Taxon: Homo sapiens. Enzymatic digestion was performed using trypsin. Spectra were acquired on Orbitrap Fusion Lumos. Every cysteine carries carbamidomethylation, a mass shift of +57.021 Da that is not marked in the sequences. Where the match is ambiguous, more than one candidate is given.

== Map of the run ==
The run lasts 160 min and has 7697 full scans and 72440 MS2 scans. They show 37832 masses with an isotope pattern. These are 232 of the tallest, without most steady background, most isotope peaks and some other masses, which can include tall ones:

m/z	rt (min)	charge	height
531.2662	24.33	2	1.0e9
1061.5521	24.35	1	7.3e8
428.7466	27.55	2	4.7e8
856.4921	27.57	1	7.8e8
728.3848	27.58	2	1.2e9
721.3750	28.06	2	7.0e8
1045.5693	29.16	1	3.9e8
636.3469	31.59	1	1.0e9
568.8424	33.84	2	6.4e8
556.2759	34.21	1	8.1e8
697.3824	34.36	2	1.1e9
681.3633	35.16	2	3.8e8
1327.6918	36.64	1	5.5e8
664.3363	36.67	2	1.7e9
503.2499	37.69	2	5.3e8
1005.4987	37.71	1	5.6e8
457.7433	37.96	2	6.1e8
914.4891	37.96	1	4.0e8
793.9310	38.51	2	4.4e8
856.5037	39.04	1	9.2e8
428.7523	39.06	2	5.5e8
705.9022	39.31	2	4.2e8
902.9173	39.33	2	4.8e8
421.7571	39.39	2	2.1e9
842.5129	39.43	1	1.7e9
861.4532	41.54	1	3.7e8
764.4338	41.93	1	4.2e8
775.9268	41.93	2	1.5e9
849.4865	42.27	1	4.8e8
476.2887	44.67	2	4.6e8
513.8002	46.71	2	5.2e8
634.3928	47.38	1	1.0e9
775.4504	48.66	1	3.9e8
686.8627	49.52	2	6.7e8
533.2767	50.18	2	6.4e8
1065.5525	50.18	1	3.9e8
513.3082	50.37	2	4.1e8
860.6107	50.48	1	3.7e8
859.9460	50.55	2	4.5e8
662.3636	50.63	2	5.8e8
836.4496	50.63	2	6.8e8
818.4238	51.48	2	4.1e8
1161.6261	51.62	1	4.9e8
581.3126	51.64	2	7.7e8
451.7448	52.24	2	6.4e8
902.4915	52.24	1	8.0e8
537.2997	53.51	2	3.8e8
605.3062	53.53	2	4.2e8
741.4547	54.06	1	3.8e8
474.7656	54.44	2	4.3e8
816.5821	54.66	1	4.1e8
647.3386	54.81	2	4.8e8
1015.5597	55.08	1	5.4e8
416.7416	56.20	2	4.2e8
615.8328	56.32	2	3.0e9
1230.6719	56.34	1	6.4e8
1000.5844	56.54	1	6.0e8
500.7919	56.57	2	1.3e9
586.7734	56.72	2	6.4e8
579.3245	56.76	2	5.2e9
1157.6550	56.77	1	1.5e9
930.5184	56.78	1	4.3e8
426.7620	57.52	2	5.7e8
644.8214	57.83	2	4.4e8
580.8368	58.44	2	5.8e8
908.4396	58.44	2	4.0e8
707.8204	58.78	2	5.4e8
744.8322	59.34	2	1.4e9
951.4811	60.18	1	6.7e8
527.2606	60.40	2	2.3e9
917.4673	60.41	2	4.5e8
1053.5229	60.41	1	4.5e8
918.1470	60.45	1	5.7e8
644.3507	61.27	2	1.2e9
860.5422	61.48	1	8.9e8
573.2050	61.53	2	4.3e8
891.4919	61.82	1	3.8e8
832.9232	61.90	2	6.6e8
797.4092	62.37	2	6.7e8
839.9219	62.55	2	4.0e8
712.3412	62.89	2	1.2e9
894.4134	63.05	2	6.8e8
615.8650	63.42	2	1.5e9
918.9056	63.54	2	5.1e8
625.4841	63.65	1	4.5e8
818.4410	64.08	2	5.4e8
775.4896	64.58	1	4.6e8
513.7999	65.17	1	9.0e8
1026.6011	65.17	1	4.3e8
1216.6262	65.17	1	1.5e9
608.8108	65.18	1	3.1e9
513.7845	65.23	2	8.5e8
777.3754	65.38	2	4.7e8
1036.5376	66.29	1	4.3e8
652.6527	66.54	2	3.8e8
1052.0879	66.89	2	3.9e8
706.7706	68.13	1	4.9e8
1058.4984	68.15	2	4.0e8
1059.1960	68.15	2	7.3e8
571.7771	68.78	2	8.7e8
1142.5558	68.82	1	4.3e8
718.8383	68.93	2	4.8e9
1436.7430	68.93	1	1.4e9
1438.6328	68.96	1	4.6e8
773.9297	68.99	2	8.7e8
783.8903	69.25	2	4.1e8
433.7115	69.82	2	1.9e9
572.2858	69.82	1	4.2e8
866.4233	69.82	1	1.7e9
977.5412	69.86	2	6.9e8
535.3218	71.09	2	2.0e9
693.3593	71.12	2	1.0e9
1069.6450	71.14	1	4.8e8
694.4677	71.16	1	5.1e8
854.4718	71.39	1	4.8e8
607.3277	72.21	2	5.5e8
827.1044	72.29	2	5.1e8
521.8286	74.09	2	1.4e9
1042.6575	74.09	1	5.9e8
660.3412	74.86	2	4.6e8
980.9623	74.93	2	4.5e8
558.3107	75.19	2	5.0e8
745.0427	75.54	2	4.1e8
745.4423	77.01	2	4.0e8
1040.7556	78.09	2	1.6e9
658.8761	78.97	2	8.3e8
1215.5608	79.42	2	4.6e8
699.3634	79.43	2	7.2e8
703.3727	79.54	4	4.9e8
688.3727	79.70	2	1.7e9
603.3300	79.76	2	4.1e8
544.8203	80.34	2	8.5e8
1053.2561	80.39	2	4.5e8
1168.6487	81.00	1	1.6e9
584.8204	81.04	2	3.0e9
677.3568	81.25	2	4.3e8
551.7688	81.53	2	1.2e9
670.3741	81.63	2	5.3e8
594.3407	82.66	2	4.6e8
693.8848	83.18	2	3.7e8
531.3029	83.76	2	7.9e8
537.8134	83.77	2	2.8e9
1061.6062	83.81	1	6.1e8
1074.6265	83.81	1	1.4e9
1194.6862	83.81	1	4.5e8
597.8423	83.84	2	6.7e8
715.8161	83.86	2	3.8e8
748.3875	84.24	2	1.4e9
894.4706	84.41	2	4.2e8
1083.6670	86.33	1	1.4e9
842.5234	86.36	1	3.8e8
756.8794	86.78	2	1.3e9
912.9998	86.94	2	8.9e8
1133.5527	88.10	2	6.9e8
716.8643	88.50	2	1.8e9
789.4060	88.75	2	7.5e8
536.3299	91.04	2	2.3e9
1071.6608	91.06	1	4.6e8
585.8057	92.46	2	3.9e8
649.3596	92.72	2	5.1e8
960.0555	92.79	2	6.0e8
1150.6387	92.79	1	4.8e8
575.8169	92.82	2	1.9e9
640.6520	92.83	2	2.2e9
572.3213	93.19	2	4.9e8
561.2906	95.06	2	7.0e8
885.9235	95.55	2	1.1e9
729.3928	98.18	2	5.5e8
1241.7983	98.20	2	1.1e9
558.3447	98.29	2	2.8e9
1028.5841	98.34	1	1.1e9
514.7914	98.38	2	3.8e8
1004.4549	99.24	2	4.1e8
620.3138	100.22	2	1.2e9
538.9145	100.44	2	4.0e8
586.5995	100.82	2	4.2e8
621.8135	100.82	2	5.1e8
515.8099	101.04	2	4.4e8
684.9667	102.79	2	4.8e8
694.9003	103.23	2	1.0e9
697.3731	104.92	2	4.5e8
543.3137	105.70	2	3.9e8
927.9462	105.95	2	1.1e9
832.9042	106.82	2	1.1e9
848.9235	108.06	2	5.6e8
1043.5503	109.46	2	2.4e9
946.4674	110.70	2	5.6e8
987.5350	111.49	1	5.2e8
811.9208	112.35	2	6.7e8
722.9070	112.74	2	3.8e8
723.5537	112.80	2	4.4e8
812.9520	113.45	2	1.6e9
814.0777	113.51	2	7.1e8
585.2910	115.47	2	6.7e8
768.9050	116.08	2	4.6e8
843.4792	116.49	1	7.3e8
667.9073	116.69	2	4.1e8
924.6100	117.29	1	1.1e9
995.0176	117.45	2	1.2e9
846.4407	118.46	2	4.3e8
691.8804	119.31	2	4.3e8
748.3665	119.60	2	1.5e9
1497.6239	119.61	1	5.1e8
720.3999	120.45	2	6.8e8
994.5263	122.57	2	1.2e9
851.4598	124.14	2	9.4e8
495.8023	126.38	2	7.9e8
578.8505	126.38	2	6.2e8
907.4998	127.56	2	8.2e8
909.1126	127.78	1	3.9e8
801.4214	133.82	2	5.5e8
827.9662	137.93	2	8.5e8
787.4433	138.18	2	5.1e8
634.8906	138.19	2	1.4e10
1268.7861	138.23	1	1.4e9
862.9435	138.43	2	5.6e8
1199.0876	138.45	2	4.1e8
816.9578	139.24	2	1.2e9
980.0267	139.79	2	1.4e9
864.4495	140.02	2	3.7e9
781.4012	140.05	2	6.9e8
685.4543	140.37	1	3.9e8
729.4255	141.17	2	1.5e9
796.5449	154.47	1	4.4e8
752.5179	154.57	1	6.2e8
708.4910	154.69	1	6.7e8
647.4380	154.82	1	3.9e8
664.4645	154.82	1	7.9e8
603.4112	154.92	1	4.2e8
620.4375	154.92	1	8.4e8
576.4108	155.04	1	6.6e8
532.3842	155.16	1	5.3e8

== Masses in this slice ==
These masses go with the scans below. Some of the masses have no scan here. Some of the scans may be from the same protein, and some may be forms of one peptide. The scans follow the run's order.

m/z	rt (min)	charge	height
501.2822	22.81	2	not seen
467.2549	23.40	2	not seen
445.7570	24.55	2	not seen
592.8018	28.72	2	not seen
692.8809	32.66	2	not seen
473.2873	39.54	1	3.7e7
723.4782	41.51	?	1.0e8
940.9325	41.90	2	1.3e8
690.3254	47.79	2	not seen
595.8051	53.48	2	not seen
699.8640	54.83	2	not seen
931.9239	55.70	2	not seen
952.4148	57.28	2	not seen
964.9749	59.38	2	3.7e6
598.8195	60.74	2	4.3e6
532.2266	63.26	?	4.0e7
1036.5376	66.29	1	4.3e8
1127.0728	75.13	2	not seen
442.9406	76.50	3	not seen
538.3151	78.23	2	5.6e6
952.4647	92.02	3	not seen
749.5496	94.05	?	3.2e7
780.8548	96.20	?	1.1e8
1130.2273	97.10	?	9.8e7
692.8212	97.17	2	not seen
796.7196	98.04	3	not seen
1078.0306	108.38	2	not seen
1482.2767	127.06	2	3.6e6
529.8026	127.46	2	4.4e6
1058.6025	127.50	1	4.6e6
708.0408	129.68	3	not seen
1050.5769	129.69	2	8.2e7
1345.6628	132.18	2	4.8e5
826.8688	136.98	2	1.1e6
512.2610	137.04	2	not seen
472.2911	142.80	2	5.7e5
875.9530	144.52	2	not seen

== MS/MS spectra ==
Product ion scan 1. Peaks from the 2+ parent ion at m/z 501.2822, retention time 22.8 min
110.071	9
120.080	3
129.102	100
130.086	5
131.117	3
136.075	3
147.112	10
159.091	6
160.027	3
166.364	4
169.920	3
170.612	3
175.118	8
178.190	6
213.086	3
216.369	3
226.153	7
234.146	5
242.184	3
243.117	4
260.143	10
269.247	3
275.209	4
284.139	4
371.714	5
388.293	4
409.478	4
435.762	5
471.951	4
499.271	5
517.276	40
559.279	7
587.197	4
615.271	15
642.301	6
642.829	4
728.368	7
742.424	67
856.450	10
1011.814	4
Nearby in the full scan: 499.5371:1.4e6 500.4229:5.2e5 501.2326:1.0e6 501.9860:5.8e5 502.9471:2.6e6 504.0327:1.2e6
Match: MKPKPWSK - 0.99
Fragment matches:
129.102 y1-H2O
742.424 y6
517.276 y4
147.112 y1
260.143 b2
226.153 int KP
159.091 imm. W
371.714 y6^2
130.086 y1-NH3
435.762 y7^2
234.146 y2
499.271 y4-H2O
243.117 b2-NH3
284.139 int PW

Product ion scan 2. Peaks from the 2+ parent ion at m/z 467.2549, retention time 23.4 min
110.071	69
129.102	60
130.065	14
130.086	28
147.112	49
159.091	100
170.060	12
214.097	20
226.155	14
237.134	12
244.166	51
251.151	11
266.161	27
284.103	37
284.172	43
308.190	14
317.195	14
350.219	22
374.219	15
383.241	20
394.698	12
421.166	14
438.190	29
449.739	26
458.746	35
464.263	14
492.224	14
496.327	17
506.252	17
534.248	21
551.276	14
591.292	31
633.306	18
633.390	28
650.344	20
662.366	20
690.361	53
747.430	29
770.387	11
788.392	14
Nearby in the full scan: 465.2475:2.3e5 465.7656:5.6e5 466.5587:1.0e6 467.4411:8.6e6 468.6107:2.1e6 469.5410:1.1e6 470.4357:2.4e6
Match: WNHLVHK - 0.99
Fragment matches:
159.091 imm. W
110.071 imm. H
129.102 y1-H2O
147.112 y1
284.172 y2
284.103 b2-NH3
458.746 parent-NH3^2
747.430 y6
438.190 b3
130.086 y1-NH3
633.390 y5
266.161 y2-H2O
350.219 int HLV
534.248 b4-NH3
650.344 b5
383.241 y3
496.327 y4
374.219 y6^2
551.276 b4
317.195 y5^2
464.263 int NHLV
421.166 b3-NH3
237.134 int VH
251.151 int HL

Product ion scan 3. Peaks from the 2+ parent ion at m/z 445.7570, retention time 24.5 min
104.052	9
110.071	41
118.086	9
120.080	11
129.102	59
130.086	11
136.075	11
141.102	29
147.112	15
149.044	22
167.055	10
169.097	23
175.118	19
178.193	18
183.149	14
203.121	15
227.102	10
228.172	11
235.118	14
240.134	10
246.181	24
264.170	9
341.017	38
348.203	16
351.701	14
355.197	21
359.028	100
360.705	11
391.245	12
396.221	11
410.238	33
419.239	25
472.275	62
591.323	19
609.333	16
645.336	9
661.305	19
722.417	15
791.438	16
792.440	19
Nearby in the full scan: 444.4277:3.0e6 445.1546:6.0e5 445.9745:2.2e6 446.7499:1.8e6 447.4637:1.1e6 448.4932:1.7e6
Match: APLHPEKV - 0.99
Fragment matches:
472.275 y4
110.071 imm. H
410.238 y7^2
141.102 a2
419.239 b4
246.181 y2
169.097 b2
355.197 int PEK
591.323 y5-H2O
348.203 int PLH
609.333 y5
722.417 y6
391.245 a4
228.172 y2-H2O
264.170 b3-H2O
645.336 b6
118.086 y1

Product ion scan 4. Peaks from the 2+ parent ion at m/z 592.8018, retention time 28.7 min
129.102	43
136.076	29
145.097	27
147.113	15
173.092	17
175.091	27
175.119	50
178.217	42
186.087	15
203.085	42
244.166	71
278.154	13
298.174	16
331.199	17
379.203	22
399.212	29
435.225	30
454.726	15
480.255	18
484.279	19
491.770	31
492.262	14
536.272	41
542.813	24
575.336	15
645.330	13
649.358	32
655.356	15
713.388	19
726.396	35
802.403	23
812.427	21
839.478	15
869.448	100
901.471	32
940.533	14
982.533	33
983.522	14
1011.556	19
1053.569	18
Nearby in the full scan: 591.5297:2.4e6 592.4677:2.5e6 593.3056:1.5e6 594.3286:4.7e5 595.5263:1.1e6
Match: MAIGYLHSHR - 0.99
Fragment matches:
869.448 y7
175.119 y1
203.085 b2
536.272 y4
982.533 y8
649.358 y5
491.770 y8^2
435.225 y7^2
399.212 y3
136.076 imm. Y
175.091 a2
812.427 y6
1053.569 y9
Probable co-eluting peptide: TAATLATHELR (2+), giving b2 173.092, y5 655.356, y6 726.396, y7 839.478, y8 940.533

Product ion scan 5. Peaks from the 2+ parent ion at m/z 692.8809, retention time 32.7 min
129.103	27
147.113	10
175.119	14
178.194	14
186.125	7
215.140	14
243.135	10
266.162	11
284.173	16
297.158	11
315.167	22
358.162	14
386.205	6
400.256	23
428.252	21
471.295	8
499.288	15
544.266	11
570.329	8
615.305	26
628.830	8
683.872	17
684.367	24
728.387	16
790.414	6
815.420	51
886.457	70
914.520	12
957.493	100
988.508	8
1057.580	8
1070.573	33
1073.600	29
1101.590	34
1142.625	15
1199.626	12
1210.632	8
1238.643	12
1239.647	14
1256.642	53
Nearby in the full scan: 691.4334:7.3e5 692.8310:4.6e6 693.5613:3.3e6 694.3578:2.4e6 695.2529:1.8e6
Match: LEDIYRPTIHK - 0.99
Fragment matches:
1101.590 b9
1073.600 a9
129.103 y1-H2O
684.367 parent-NH3^2
683.872 parent-H2O^2
284.173 y2
1142.625 y9
358.162 b3
215.140 a2
1239.647 b10 M+1
914.520 y7
1238.643 b10
266.162 y2-H2O
147.113 y1
243.135 b2
988.508 b8
790.414 b6

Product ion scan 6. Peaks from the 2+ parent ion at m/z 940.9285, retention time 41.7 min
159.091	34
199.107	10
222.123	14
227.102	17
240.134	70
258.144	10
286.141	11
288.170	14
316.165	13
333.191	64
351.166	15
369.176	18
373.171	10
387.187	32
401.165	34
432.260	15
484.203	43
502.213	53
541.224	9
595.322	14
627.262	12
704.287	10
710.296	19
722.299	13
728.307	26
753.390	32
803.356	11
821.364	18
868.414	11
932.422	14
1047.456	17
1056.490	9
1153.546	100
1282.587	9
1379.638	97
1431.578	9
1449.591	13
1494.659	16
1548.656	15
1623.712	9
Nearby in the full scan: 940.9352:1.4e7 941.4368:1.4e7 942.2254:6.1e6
Match: EKEDPEPSTDGTYVWK - 0.99
Fragment matches:
1153.546 y10
1379.638 y12
240.134 b2-H2O
333.191 y2
502.213 b4
484.203 b4-H2O
159.091 imm. W
401.165 int PSTD
753.390 y6
387.187 b3
728.307 b6
710.296 b6-H2O
369.176 b3-H2O
227.102 int PE
1494.659 y13
1548.656 b14
432.260 y3
595.322 y4
932.422 parent-NH3^2
1449.591 b13
316.165 y2-NH3
627.262 int PEPSTD
803.356 y14-H2O^2
286.141 int PST
868.414 y7
199.107 int PE-CO
373.171 int KED
258.144 b2
1056.490 y9
1623.712 y14
1282.587 y11
1431.578 b13-H2O

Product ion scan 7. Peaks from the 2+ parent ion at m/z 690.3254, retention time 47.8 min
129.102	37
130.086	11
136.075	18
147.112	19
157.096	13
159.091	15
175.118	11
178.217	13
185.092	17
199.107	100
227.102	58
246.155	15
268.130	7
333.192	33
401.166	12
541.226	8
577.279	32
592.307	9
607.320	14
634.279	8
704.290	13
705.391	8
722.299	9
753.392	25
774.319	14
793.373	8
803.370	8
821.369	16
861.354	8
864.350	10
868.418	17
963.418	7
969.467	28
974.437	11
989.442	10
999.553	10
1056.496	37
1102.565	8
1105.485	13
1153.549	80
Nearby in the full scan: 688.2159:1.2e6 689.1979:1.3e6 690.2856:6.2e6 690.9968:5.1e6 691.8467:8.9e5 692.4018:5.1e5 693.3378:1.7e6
Relative to scan 6, this peptide measures about 501.21 Da lighter. The peaks in common include that scan's y2, y6, y7, y9 and y10. Shifted by that mass: scan 6's b6 to 227.102 (b2 here).
Match: PEPSTDGTYVWK - 0.99
Fragment matches:
199.107 a2
1153.549 y10
227.102 b2
1056.496 y9
129.102 y1-H2O
333.192 y2
577.279 y10^2
969.467 y8
753.392 y6
147.112 y1
136.075 imm. Y
185.092 int PS
868.418 y7
159.091 imm. W
157.096 int PS-CO
401.166 int PSTD
130.086 y1-NH3

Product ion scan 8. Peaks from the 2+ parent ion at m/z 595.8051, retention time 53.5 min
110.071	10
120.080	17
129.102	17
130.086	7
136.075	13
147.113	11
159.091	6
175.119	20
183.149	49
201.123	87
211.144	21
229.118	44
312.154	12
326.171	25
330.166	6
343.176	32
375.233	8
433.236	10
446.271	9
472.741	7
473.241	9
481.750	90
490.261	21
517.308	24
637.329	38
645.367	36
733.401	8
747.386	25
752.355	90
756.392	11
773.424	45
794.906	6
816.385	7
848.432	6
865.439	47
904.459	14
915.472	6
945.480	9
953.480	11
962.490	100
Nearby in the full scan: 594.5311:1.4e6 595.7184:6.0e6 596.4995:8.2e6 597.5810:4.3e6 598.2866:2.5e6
Match: VEPLDFGGTQK - 0.99
Fragment matches:
962.490 y9
752.355 y7
481.750 y9^2
201.123 a2
183.149 int PL-CO
865.439 y8
229.118 b2
637.329 y6
326.171 b3
490.261 y5
211.144 int PL
120.080 imm. F
129.102 y1-H2O
147.113 y1
433.236 y4
473.241 int PLDF
472.741 y9-H2O^2
130.086 y1-NH3

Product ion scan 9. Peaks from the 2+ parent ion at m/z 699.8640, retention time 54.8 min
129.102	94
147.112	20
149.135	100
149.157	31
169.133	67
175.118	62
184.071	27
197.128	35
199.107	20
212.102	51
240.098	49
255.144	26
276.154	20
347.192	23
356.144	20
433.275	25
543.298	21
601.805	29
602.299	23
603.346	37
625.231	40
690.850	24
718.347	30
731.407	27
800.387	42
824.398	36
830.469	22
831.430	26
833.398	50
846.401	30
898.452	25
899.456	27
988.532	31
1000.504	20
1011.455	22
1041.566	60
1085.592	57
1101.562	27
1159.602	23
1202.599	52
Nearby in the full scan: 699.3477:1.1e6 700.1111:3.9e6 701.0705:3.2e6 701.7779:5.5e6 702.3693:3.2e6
Match: PVTTTVHDDKGTK - 0.99
Fragment matches:
129.102 y1-H2O
169.133 a2
1202.599 y11
800.387 y7
197.128 b2
601.805 y11^2
899.456 y8
433.275 y4
147.112 y1
1000.504 y9

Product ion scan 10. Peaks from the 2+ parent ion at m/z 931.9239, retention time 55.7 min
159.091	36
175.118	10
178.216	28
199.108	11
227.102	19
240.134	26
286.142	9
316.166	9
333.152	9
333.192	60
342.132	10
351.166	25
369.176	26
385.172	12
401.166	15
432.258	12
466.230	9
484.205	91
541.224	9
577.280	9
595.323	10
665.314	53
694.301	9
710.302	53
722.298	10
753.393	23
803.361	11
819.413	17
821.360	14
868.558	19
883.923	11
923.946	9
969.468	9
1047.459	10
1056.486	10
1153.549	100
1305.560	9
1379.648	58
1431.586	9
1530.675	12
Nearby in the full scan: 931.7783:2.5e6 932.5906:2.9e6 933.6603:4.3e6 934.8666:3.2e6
Relative to scan 6, this peptide measures about 18.01 Da lighter. The peaks in common include scan 6's y2, y3, y4, y6, y10 and y12. Moved by the same mass: that scan's b2 to 240.134, b3 to 369.176, b4 to 484.205, b6 to 710.302, b13 to 1431.586.
Match: [Glu->pyro-Glu]-EKEDPEPSTDGTYVWK - 0.70
Fragment matches:
1153.549 y10
484.205 b4
333.192 y2
1379.648 y12
710.302 b6
159.091 imm. W
369.176 b3
240.134 b2
351.166 b3-H2O
753.393 y6
227.102 int PE
401.166 int PSTD
432.258 y3
803.361 y14-H2O^2
199.108 int PE-CO
342.132 int EDP
595.323 y4
577.280 y10^2
969.468 y8
316.166 y2-NH3
1431.586 b13
286.142 int PST

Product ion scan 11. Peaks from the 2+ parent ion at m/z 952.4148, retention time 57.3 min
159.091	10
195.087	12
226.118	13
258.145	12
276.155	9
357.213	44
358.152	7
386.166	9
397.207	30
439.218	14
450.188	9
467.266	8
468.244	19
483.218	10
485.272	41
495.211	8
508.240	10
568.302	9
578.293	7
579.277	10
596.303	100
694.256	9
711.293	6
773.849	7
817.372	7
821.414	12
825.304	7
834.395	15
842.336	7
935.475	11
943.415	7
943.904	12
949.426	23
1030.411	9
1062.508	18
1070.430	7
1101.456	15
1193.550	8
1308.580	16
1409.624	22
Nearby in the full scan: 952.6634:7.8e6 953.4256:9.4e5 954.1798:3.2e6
Match: WNGHTDMIDQD[Dehydrated]GLYEK - 0.85
Fragment matches:
949.426 y8
1409.624 y12
1062.508 y9
1308.580 y11
834.395 y7
439.218 y3
258.145 y2-H2O
943.904 parent-NH3^2
159.091 imm. W
276.155 y2
694.256 b6-NH3
495.211 b4
1193.550 y10
842.336 b7
817.372 y7-NH3
1070.430 b9
773.849 y13^2
943.415 parent-H2O^2
825.304 b7-NH3
358.152 b3
711.293 b6

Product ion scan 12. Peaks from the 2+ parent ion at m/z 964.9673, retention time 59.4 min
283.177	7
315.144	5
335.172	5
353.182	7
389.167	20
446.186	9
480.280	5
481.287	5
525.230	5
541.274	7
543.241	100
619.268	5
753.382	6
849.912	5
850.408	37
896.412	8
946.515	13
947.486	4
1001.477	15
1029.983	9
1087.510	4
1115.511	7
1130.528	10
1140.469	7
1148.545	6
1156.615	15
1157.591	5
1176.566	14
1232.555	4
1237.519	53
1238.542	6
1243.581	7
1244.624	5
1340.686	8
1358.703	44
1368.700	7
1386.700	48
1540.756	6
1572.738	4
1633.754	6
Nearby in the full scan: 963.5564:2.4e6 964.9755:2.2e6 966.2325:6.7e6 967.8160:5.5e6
Match: ETPGRPPDPTGAPLPGPTGD - 0.90
Fragment matches:
543.241 y6
1386.700 b14
1358.703 a14
850.408 b8
389.167 y4
1176.566 b12
446.186 y5
353.182 int PGPT
541.274 b5
1368.700 b14-H2O
753.382 y8
1540.756 b16
525.230 y6-H2O
849.912 y18^2
1087.510 b11-H2O

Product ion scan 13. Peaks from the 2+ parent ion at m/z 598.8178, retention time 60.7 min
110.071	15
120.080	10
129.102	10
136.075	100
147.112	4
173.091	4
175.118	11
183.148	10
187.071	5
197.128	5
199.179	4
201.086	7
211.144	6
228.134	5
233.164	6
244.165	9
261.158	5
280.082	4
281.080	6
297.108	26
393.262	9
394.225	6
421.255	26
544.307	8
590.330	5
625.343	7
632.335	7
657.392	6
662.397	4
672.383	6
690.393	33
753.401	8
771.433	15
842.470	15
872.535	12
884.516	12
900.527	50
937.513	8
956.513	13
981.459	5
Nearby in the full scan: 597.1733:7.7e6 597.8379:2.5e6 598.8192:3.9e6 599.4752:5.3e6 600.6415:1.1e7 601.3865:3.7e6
Match: AVLHPTAPLYD - 0.70
Fragment matches:
136.075 imm. Y
900.527 b9
690.393 b7
297.108 y2
421.255 b4
110.071 imm. H
872.535 a9
183.148 int PL-CO
393.262 a4
672.383 b7-H2O
394.225 b8^2
211.144 int PL
173.091 int TA
662.397 a7

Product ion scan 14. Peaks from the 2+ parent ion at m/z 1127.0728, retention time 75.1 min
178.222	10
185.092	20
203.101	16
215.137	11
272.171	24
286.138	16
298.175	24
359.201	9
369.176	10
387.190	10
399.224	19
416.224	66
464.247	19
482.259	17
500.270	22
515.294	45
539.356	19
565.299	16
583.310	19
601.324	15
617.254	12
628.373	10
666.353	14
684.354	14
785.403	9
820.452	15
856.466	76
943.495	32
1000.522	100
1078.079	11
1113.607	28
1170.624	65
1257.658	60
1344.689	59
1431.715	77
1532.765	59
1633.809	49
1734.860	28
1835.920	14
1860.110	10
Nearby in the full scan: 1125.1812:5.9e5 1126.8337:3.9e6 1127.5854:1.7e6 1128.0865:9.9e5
Match: no confident match

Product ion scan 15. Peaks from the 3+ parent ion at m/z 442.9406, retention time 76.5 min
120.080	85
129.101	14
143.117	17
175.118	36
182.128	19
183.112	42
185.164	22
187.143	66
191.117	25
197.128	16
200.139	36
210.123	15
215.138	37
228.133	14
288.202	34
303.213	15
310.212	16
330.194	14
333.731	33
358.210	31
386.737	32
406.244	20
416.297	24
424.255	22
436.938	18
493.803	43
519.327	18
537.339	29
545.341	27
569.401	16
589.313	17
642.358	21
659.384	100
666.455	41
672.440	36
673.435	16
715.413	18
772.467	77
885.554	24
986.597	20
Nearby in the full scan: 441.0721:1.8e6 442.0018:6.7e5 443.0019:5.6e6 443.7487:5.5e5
Match: QVITLLNELKR - 0.99
Fragment matches:
659.384 y5
772.467 y6
187.143 int IT-CO
493.803 y8^2
215.138 int IT
175.118 y1
200.139 a2
386.737 y6^2
537.339 b5-H2O
545.341 y4
885.554 y7
416.297 y3
424.255 b4-H2O
642.358 y5-NH3
986.597 y8
436.938 parent-H2O^3
197.128 int IT-H2O
210.123 b2-H2O
303.213 y2
330.194 y5^2
228.133 b2

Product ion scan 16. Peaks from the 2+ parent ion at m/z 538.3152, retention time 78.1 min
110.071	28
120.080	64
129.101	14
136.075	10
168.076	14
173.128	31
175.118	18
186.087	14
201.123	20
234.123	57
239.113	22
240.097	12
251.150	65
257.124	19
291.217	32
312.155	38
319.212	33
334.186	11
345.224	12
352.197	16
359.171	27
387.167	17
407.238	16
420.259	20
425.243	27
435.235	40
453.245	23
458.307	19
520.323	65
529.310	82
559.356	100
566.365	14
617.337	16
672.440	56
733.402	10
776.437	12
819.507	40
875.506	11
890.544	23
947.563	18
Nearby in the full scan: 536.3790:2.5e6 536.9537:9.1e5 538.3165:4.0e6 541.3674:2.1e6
Match: QGAFITLVAR - 0.99
Fragment matches:
559.356 y5
529.310 parent-H2O^2
120.080 imm. F
672.440 y6
819.507 y7
890.544 y8
239.113 b3-H2O
458.307 y4
257.124 b3
947.563 y9
175.118 y1
387.167 b4-NH3
186.087 b2
168.076 b2-H2O
345.224 y3
240.097 b3-NH3

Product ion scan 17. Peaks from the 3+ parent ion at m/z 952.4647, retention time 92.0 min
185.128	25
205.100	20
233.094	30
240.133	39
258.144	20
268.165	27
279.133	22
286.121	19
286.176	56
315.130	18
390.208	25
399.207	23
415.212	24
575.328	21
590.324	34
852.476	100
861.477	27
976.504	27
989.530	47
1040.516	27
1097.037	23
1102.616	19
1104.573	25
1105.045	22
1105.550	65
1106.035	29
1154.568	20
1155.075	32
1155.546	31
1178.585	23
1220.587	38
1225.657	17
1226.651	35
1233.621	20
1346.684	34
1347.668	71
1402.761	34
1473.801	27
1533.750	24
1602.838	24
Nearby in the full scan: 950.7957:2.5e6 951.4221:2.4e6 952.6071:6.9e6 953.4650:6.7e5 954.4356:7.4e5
Match: LATMMVQ[Deamidated]GQEYEAGGSVIHPLNLHMK - 0.85
Fragment matches:
852.476 y7
286.176 b3
989.530 y8
1402.761 y13
1155.075 y21^2 M+1
1155.546 b22-H2O^2
233.094 int TM
1040.516 y19^2
1473.801 y14
268.165 b3-H2O
185.128 b2
1602.838 y15
415.212 y3
399.207 b4-H2O
1105.045 y20^2
575.328 int PLNLH
1154.568 y21^2
205.100 int TM-CO
1102.616 y9
315.130 int Q[Deamidated]GQ

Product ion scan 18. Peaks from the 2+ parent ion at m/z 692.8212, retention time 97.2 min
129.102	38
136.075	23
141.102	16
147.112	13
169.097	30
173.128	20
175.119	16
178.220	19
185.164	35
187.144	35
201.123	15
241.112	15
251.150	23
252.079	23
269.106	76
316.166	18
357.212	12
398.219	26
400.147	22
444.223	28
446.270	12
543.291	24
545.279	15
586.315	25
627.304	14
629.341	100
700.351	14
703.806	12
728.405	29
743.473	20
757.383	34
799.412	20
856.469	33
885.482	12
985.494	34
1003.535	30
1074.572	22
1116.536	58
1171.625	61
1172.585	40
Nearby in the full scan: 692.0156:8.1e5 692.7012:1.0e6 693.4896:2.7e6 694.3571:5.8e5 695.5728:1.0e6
Match: MHMWVEDVLD[Dehydrated]K - 0.80 / MHMWVED[Dehydrated]VLDK - 0.10
Fragment matches (first sequence):
269.106 b2
1116.536 y9
129.102 y1-H2O
985.494 y8
400.147 b3
799.412 y7
241.112 a2
627.304 y10^2
700.351 y6
147.112 y1
357.212 y3

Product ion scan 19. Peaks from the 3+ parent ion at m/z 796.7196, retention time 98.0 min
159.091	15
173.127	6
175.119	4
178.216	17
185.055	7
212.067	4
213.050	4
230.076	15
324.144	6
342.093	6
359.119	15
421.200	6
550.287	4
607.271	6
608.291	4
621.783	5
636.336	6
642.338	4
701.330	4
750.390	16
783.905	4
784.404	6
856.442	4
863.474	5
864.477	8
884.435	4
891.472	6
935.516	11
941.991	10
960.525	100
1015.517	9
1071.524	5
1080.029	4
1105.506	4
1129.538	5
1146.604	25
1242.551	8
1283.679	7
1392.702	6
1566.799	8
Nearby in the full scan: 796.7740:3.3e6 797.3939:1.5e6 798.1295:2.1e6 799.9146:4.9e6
Match: DNEFTSKPWHWPINYQGLR - 0.99
Fragment matches:
960.525 y8
1146.604 y9
750.390 y6
159.091 imm. W
230.076 b2
359.119 b3
941.991 y15^2
1015.517 y16^2
1566.799 y12
1242.551 b10
1283.679 y10
636.336 y5
891.472 y14^2
342.093 b3-NH3
784.404 y12^2 M+1
324.144 int WH
421.200 int PWH
1071.524 y17-NH3^2
621.783 b10^2
863.474 y7
175.119 y1
783.905 y12^2
212.067 b2-H2O
213.050 b2-NH3
642.338 y10^2
1080.029 y17^2
1105.506 b9

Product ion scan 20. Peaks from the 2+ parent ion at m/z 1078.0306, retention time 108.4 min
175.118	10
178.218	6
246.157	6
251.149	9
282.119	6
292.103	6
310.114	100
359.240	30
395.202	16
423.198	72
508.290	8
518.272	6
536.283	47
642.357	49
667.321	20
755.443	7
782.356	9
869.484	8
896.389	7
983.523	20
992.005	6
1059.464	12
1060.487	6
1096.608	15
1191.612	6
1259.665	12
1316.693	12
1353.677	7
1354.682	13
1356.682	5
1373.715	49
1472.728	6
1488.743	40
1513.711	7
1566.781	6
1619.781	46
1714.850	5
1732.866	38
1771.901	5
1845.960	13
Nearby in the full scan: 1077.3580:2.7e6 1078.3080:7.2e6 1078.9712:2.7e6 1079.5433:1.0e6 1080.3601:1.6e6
Match: DGHLLMDGGYINNLPADIAR - 0.99
Fragment matches:
310.114 b3
423.198 b4
1373.715 y13
642.357 y6
536.283 b5
1619.781 y15
1488.743 y14
1732.866 y16
359.240 y3
983.523 y9
667.321 b6
395.202 a4
1096.608 y10
1845.960 y17
1259.665 y11
1316.693 y12
1059.464 b10
175.118 y1
782.356 b7
251.149 int HL
508.290 a5
869.484 y8
755.443 y7
1513.711 b14
896.389 b9
292.103 b3-H2O
246.157 y2
992.005 y18^2
518.272 b5-H2O
282.119 a3
1714.850 y16-H2O
1356.682 y13-NH3

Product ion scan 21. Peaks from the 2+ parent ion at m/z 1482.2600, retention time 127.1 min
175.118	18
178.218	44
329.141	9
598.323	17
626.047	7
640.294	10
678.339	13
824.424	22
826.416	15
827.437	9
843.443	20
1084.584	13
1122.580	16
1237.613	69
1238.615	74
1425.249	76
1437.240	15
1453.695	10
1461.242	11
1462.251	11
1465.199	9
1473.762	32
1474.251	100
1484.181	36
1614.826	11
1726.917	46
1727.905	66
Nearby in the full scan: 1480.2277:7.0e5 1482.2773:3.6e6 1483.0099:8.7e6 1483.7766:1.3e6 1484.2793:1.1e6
Match: DVNLRPEQLGDICVGNVLQPGAGAIMAR - 0.90
Fragment matches:
1474.251 parent-NH3^2 M+1
1238.615 b11 M+1
1237.613 b11
1726.917 y17
1473.762 parent-NH3^2
824.424 b7
843.443 y9
175.118 y1
598.323 b5
1122.580 b10
826.416 y9-NH3
1084.584 y11
678.339 b6-NH3
329.141 b3

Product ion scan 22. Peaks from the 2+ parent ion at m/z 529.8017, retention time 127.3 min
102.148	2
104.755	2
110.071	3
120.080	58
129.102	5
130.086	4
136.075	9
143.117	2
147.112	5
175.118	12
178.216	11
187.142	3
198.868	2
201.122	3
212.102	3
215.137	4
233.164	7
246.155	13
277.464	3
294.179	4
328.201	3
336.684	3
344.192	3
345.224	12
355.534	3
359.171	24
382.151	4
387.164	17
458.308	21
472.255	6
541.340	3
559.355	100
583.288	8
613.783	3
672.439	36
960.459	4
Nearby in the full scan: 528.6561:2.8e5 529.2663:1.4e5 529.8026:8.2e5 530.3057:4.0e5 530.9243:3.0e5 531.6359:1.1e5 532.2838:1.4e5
Relative to scan 16, the neutral mass is about 17.03 Da lighter. Recurring here: scan 16's y1, y3, y4, y5 and y6.
Match: [Gln->pyro-Glu]-QGAFITLVAR - 0.99
Fragment matches:
559.355 y5
120.080 imm. F
672.439 y6
359.171 a4
458.308 y4
387.164 b4
246.155 y2
345.224 y3
175.118 y1
583.288 b6-H2O
215.137 int IT
328.201 y3-NH3
541.340 y5-H2O
212.102 a3
187.142 int IT-CO

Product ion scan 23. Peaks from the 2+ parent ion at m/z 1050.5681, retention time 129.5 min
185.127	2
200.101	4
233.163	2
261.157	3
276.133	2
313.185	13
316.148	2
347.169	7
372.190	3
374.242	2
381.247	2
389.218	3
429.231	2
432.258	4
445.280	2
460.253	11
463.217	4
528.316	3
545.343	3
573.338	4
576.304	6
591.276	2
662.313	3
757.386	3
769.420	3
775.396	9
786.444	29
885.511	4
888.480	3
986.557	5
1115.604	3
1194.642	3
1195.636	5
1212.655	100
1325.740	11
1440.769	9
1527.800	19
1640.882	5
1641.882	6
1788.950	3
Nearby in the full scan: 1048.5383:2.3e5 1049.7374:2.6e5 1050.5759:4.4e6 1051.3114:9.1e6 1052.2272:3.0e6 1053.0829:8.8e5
Match: IAQFLSDIPETVPLSTVNR - 0.99
Fragment matches:
1212.655 y11
786.444 y7
1527.800 y14
313.185 b3
1325.740 y12
460.253 b4
775.396 b7
1440.769 y13
347.169 int AQF
1641.882 y15 M+1
576.304 y5
986.557 y9
1640.882 y15
1195.636 y11-NH3
573.338 b5
463.217 int FLSD
432.258 a4
200.101 int AQ
885.511 y8
261.157 int FL
757.386 b7-H2O
888.480 b8
1194.642 y11-H2O
769.420 y7-NH3
545.343 a5
1115.604 y10
389.218 int QFL
233.163 int FL-CO
316.148 int LSD
429.231 int LSDI
276.133 int QF
185.127 b2

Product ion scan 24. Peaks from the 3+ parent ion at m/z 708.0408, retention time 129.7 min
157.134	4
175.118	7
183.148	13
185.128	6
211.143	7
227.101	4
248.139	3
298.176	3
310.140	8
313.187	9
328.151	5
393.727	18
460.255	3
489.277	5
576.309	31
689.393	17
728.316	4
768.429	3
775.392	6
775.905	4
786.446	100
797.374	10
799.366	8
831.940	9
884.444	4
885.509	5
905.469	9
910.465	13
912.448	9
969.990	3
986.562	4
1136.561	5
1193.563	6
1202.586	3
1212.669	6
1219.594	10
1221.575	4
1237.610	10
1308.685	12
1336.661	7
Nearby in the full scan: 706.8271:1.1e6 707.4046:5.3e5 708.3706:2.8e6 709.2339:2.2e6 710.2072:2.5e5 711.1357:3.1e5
Compared with scan 23, the neutral mass is about 21.98 Da heavier. Shared peaks include scan 23's b2, b3, b4, y5, y7, y8, y9 and y11. Shifted by that mass: that scan's b7 to 797.374, b8 to 910.465.
Match: IAQFLSDIPETVPLSTVNR, carrying a sodium ion in place of a proton (+21.982 Da) at an undetermined site - 0.90
Fragment matches:
786.446 y7
576.309 y5
393.727 y7^2
689.393 y6
910.465 b8
183.148 int IP-CO
1308.685 a12
1237.610 b11
797.374 b7
1219.594 b11-H2O
905.469 y16^2
313.187 b3
831.940 y15^2
310.140 int PET-H2O
1336.661 b12
175.118 y1
211.143 int IP
1212.669 y11
775.392 y14^2
185.128 b2
489.277 y4
1136.561 b10
328.151 int PET
885.509 y8
986.562 y9
227.101 int PE
157.134 a2
298.176 int TVP
460.255 b4
768.429 y7-H2O

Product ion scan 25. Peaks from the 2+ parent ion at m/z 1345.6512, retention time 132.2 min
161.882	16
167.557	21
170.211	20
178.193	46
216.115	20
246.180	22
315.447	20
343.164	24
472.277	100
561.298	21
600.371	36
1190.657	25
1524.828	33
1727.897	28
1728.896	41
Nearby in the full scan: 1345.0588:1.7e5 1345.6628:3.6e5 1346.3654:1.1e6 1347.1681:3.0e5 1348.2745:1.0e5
Match: NIDQSEFEGFSFVNSEFLKPEVK - 0.90
Fragment matches:
472.277 y4
1728.896 y15 M+1
600.371 y5
1727.897 y15
1190.657 y10
343.164 b3
246.180 y2

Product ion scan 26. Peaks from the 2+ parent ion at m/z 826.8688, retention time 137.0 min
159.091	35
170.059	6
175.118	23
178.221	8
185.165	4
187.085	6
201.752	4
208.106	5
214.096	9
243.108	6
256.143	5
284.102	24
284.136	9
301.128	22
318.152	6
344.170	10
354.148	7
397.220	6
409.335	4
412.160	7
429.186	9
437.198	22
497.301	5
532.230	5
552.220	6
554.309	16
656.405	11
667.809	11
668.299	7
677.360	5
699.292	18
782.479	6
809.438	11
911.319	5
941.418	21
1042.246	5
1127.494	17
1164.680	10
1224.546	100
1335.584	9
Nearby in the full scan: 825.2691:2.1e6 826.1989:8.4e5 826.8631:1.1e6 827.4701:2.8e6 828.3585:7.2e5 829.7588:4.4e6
Match: WNQPWLEFDMMR - 0.99
Fragment matches:
1224.546 y9
159.091 imm. W
284.102 b2-NH3
175.118 y1
437.198 y3
301.128 b2
941.418 y7
699.292 y5
1127.494 y8
1335.584 y10-NH3
284.136 int PW
429.186 b3
412.160 b3-NH3
668.299 y10-NH3^2
397.220 int PWL
243.108 int NQ
552.220 y4
256.143 int PW-CO

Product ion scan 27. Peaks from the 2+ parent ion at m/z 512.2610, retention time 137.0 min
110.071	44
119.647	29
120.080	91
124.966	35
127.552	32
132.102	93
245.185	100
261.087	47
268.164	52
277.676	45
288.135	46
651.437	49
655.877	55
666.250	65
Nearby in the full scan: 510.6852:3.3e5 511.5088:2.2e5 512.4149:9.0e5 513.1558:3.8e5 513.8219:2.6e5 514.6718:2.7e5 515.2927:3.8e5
Match: MEFSGGGLLL - 0.90
Fragment matches:
245.185 y2
132.102 y1
120.080 imm. F
666.250 b7
261.087 b2

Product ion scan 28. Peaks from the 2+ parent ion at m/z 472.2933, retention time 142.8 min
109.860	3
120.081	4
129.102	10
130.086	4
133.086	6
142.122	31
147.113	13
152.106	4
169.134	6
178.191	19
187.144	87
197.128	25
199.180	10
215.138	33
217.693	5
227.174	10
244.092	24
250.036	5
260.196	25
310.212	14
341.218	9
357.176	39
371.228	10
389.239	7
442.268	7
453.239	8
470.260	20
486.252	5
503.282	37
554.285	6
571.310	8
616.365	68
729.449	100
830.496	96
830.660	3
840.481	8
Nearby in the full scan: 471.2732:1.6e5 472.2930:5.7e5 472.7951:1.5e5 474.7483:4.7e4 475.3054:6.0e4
Match: ITLLNELK - 0.99
Fragment matches:
729.449 y6
830.496 y7
187.144 a2
616.365 y5
357.176 int LNE
503.282 y4
215.138 b2
260.196 y2
197.128 b2-H2O
244.092 int NE
470.260 int LLNE
310.212 b3-H2O
147.113 y1
129.102 y1-H2O
199.180 int LL-CO
227.174 int LL
371.228 y3-H2O
341.218 int LLN
442.268 int TLLN
389.239 y3
486.252 y4-NH3
130.086 y1-NH3

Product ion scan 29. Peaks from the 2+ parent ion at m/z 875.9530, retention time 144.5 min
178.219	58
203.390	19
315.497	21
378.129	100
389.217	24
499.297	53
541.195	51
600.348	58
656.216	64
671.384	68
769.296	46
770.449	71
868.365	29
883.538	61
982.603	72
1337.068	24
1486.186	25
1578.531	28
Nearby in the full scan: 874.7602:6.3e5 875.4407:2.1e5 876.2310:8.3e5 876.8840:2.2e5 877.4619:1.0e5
Match: [Formyl]-SDFYDIVLVATPLNR - 0.85 / S[Formyl]DFYDIVLVATPLNR - 0.05
Fragment matches (first sequence):
378.129 b3
982.603 y9
770.449 y7
671.384 y6
656.216 b5
883.538 y8
600.348 y5
499.297 y4
541.195 b4
769.296 b6
868.365 b7

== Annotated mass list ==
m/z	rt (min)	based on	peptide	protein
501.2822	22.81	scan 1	MKPKPWSK	MRPL19
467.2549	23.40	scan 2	WNHLVHK	FADS2
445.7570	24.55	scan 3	APLHPEKV	CLPB
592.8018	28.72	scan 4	MAIGYLHSHR	POMT2
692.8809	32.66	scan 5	LEDIYRPTIHK	WDR91
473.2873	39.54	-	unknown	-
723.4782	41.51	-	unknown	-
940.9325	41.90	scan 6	EKEDPEPSTDGTYVWK	PCYOX1
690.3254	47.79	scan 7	PEPSTDGTYVWK	PCYOX1
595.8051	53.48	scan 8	VEPLDFGGTQK	HEXB
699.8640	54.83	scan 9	PVTTTVHDDKGTK	ACAA1
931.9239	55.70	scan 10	[Glu->pyro-Glu]-EKEDPEPSTDGTYVWK (uncertain)	PCYOX1, if the peptide is right
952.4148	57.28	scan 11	WNGHTDMIDQD[Dehydrated]GLYEK	PCYOX1
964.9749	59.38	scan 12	ETPGRPPDPTGAPLPGPTGD	PNPLA6
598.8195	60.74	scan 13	AVLHPTAPLYD (uncertain)	RHOT2, if the peptide is right
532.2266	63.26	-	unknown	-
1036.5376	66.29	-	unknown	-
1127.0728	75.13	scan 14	unknown	-
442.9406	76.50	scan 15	QVITLLNELKR	ACAA1
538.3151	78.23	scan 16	QGAFITLVAR	KDSR
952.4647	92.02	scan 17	LATMMVQ[Deamidated]GQEYEAGGSVIHPLNLHMK	PCYOX1
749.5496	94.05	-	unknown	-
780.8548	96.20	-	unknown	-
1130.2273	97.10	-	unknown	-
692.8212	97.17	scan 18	MHMWVEDVLD[Dehydrated]K (site uncertain)	PCYOX1
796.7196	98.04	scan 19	DNEFTSKPWHWPINYQGLR	POMT2
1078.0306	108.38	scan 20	DGHLLMDGGYINNLPADIAR	PNPLA6
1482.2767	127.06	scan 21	DVNLRPEQLGDICVGNVLQPGAGAIMAR	ACAA1
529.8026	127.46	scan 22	[Gln->pyro-Glu]-QGAFITLVAR	KDSR
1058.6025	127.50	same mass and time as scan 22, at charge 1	[Gln->pyro-Glu]-QGAFITLVAR	KDSR
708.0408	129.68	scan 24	IAQFLSDIPETVPLSTVNR with a sodium ion in place of a proton (+21.982 Da); the site is not settled	ACAA1
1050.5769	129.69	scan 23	IAQFLSDIPETVPLSTVNR	ACAA1
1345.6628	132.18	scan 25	NIDQSEFEGFSFVNSEFLKPEVK	PRKCB
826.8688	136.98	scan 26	WNQPWLEFDMMR	MRPL19
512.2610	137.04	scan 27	MEFSGGGLLL	EMC4
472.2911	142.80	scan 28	ITLLNELK	ACAA1
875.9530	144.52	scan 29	[Formyl]-SDFYDIVLVATPLNR (site uncertain)	PCYOX1

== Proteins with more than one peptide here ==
- Scans 1 and 26: 2 peptides of Large ribosomal subunit protein bL19m (MRPL19, P49406). These scans cover residues 224-231 and 260-271 of its 292 residues.
- Scans 4 and 19: 2 peptides of Protein O-mannosyl-transferase 2 (POMT2, Q9UKY4). These scans cover residues 350-359 and 560-578 of its 750 residues.
- Scans 6, 7, 11, 17, 18 and 29: 6 peptides of Prenylcysteine oxidase 1 (PCYOX1, Q9UHG3). These scans cover residues 75-100, 152-162, 305-319, 391-406 and 485-500 of its 505 residues. Scan 10 may belong here too.
- Scans 9, 15, 21, 23, 24 and 28: 5 peptides of 3-ketoacyl-CoA thiolase, peroxisomal (ACAA1, P09110). These scans cover residues 75-121, 225-237 and 386-396 of its 424 residues.
- Scans 12 and 20: 2 peptides of Patatin-like phospholipase domain-containing protein 6 (PNPLA6, Q8IY17). These scans cover residues 381-400 and 1128-1147 of its 1375 residues.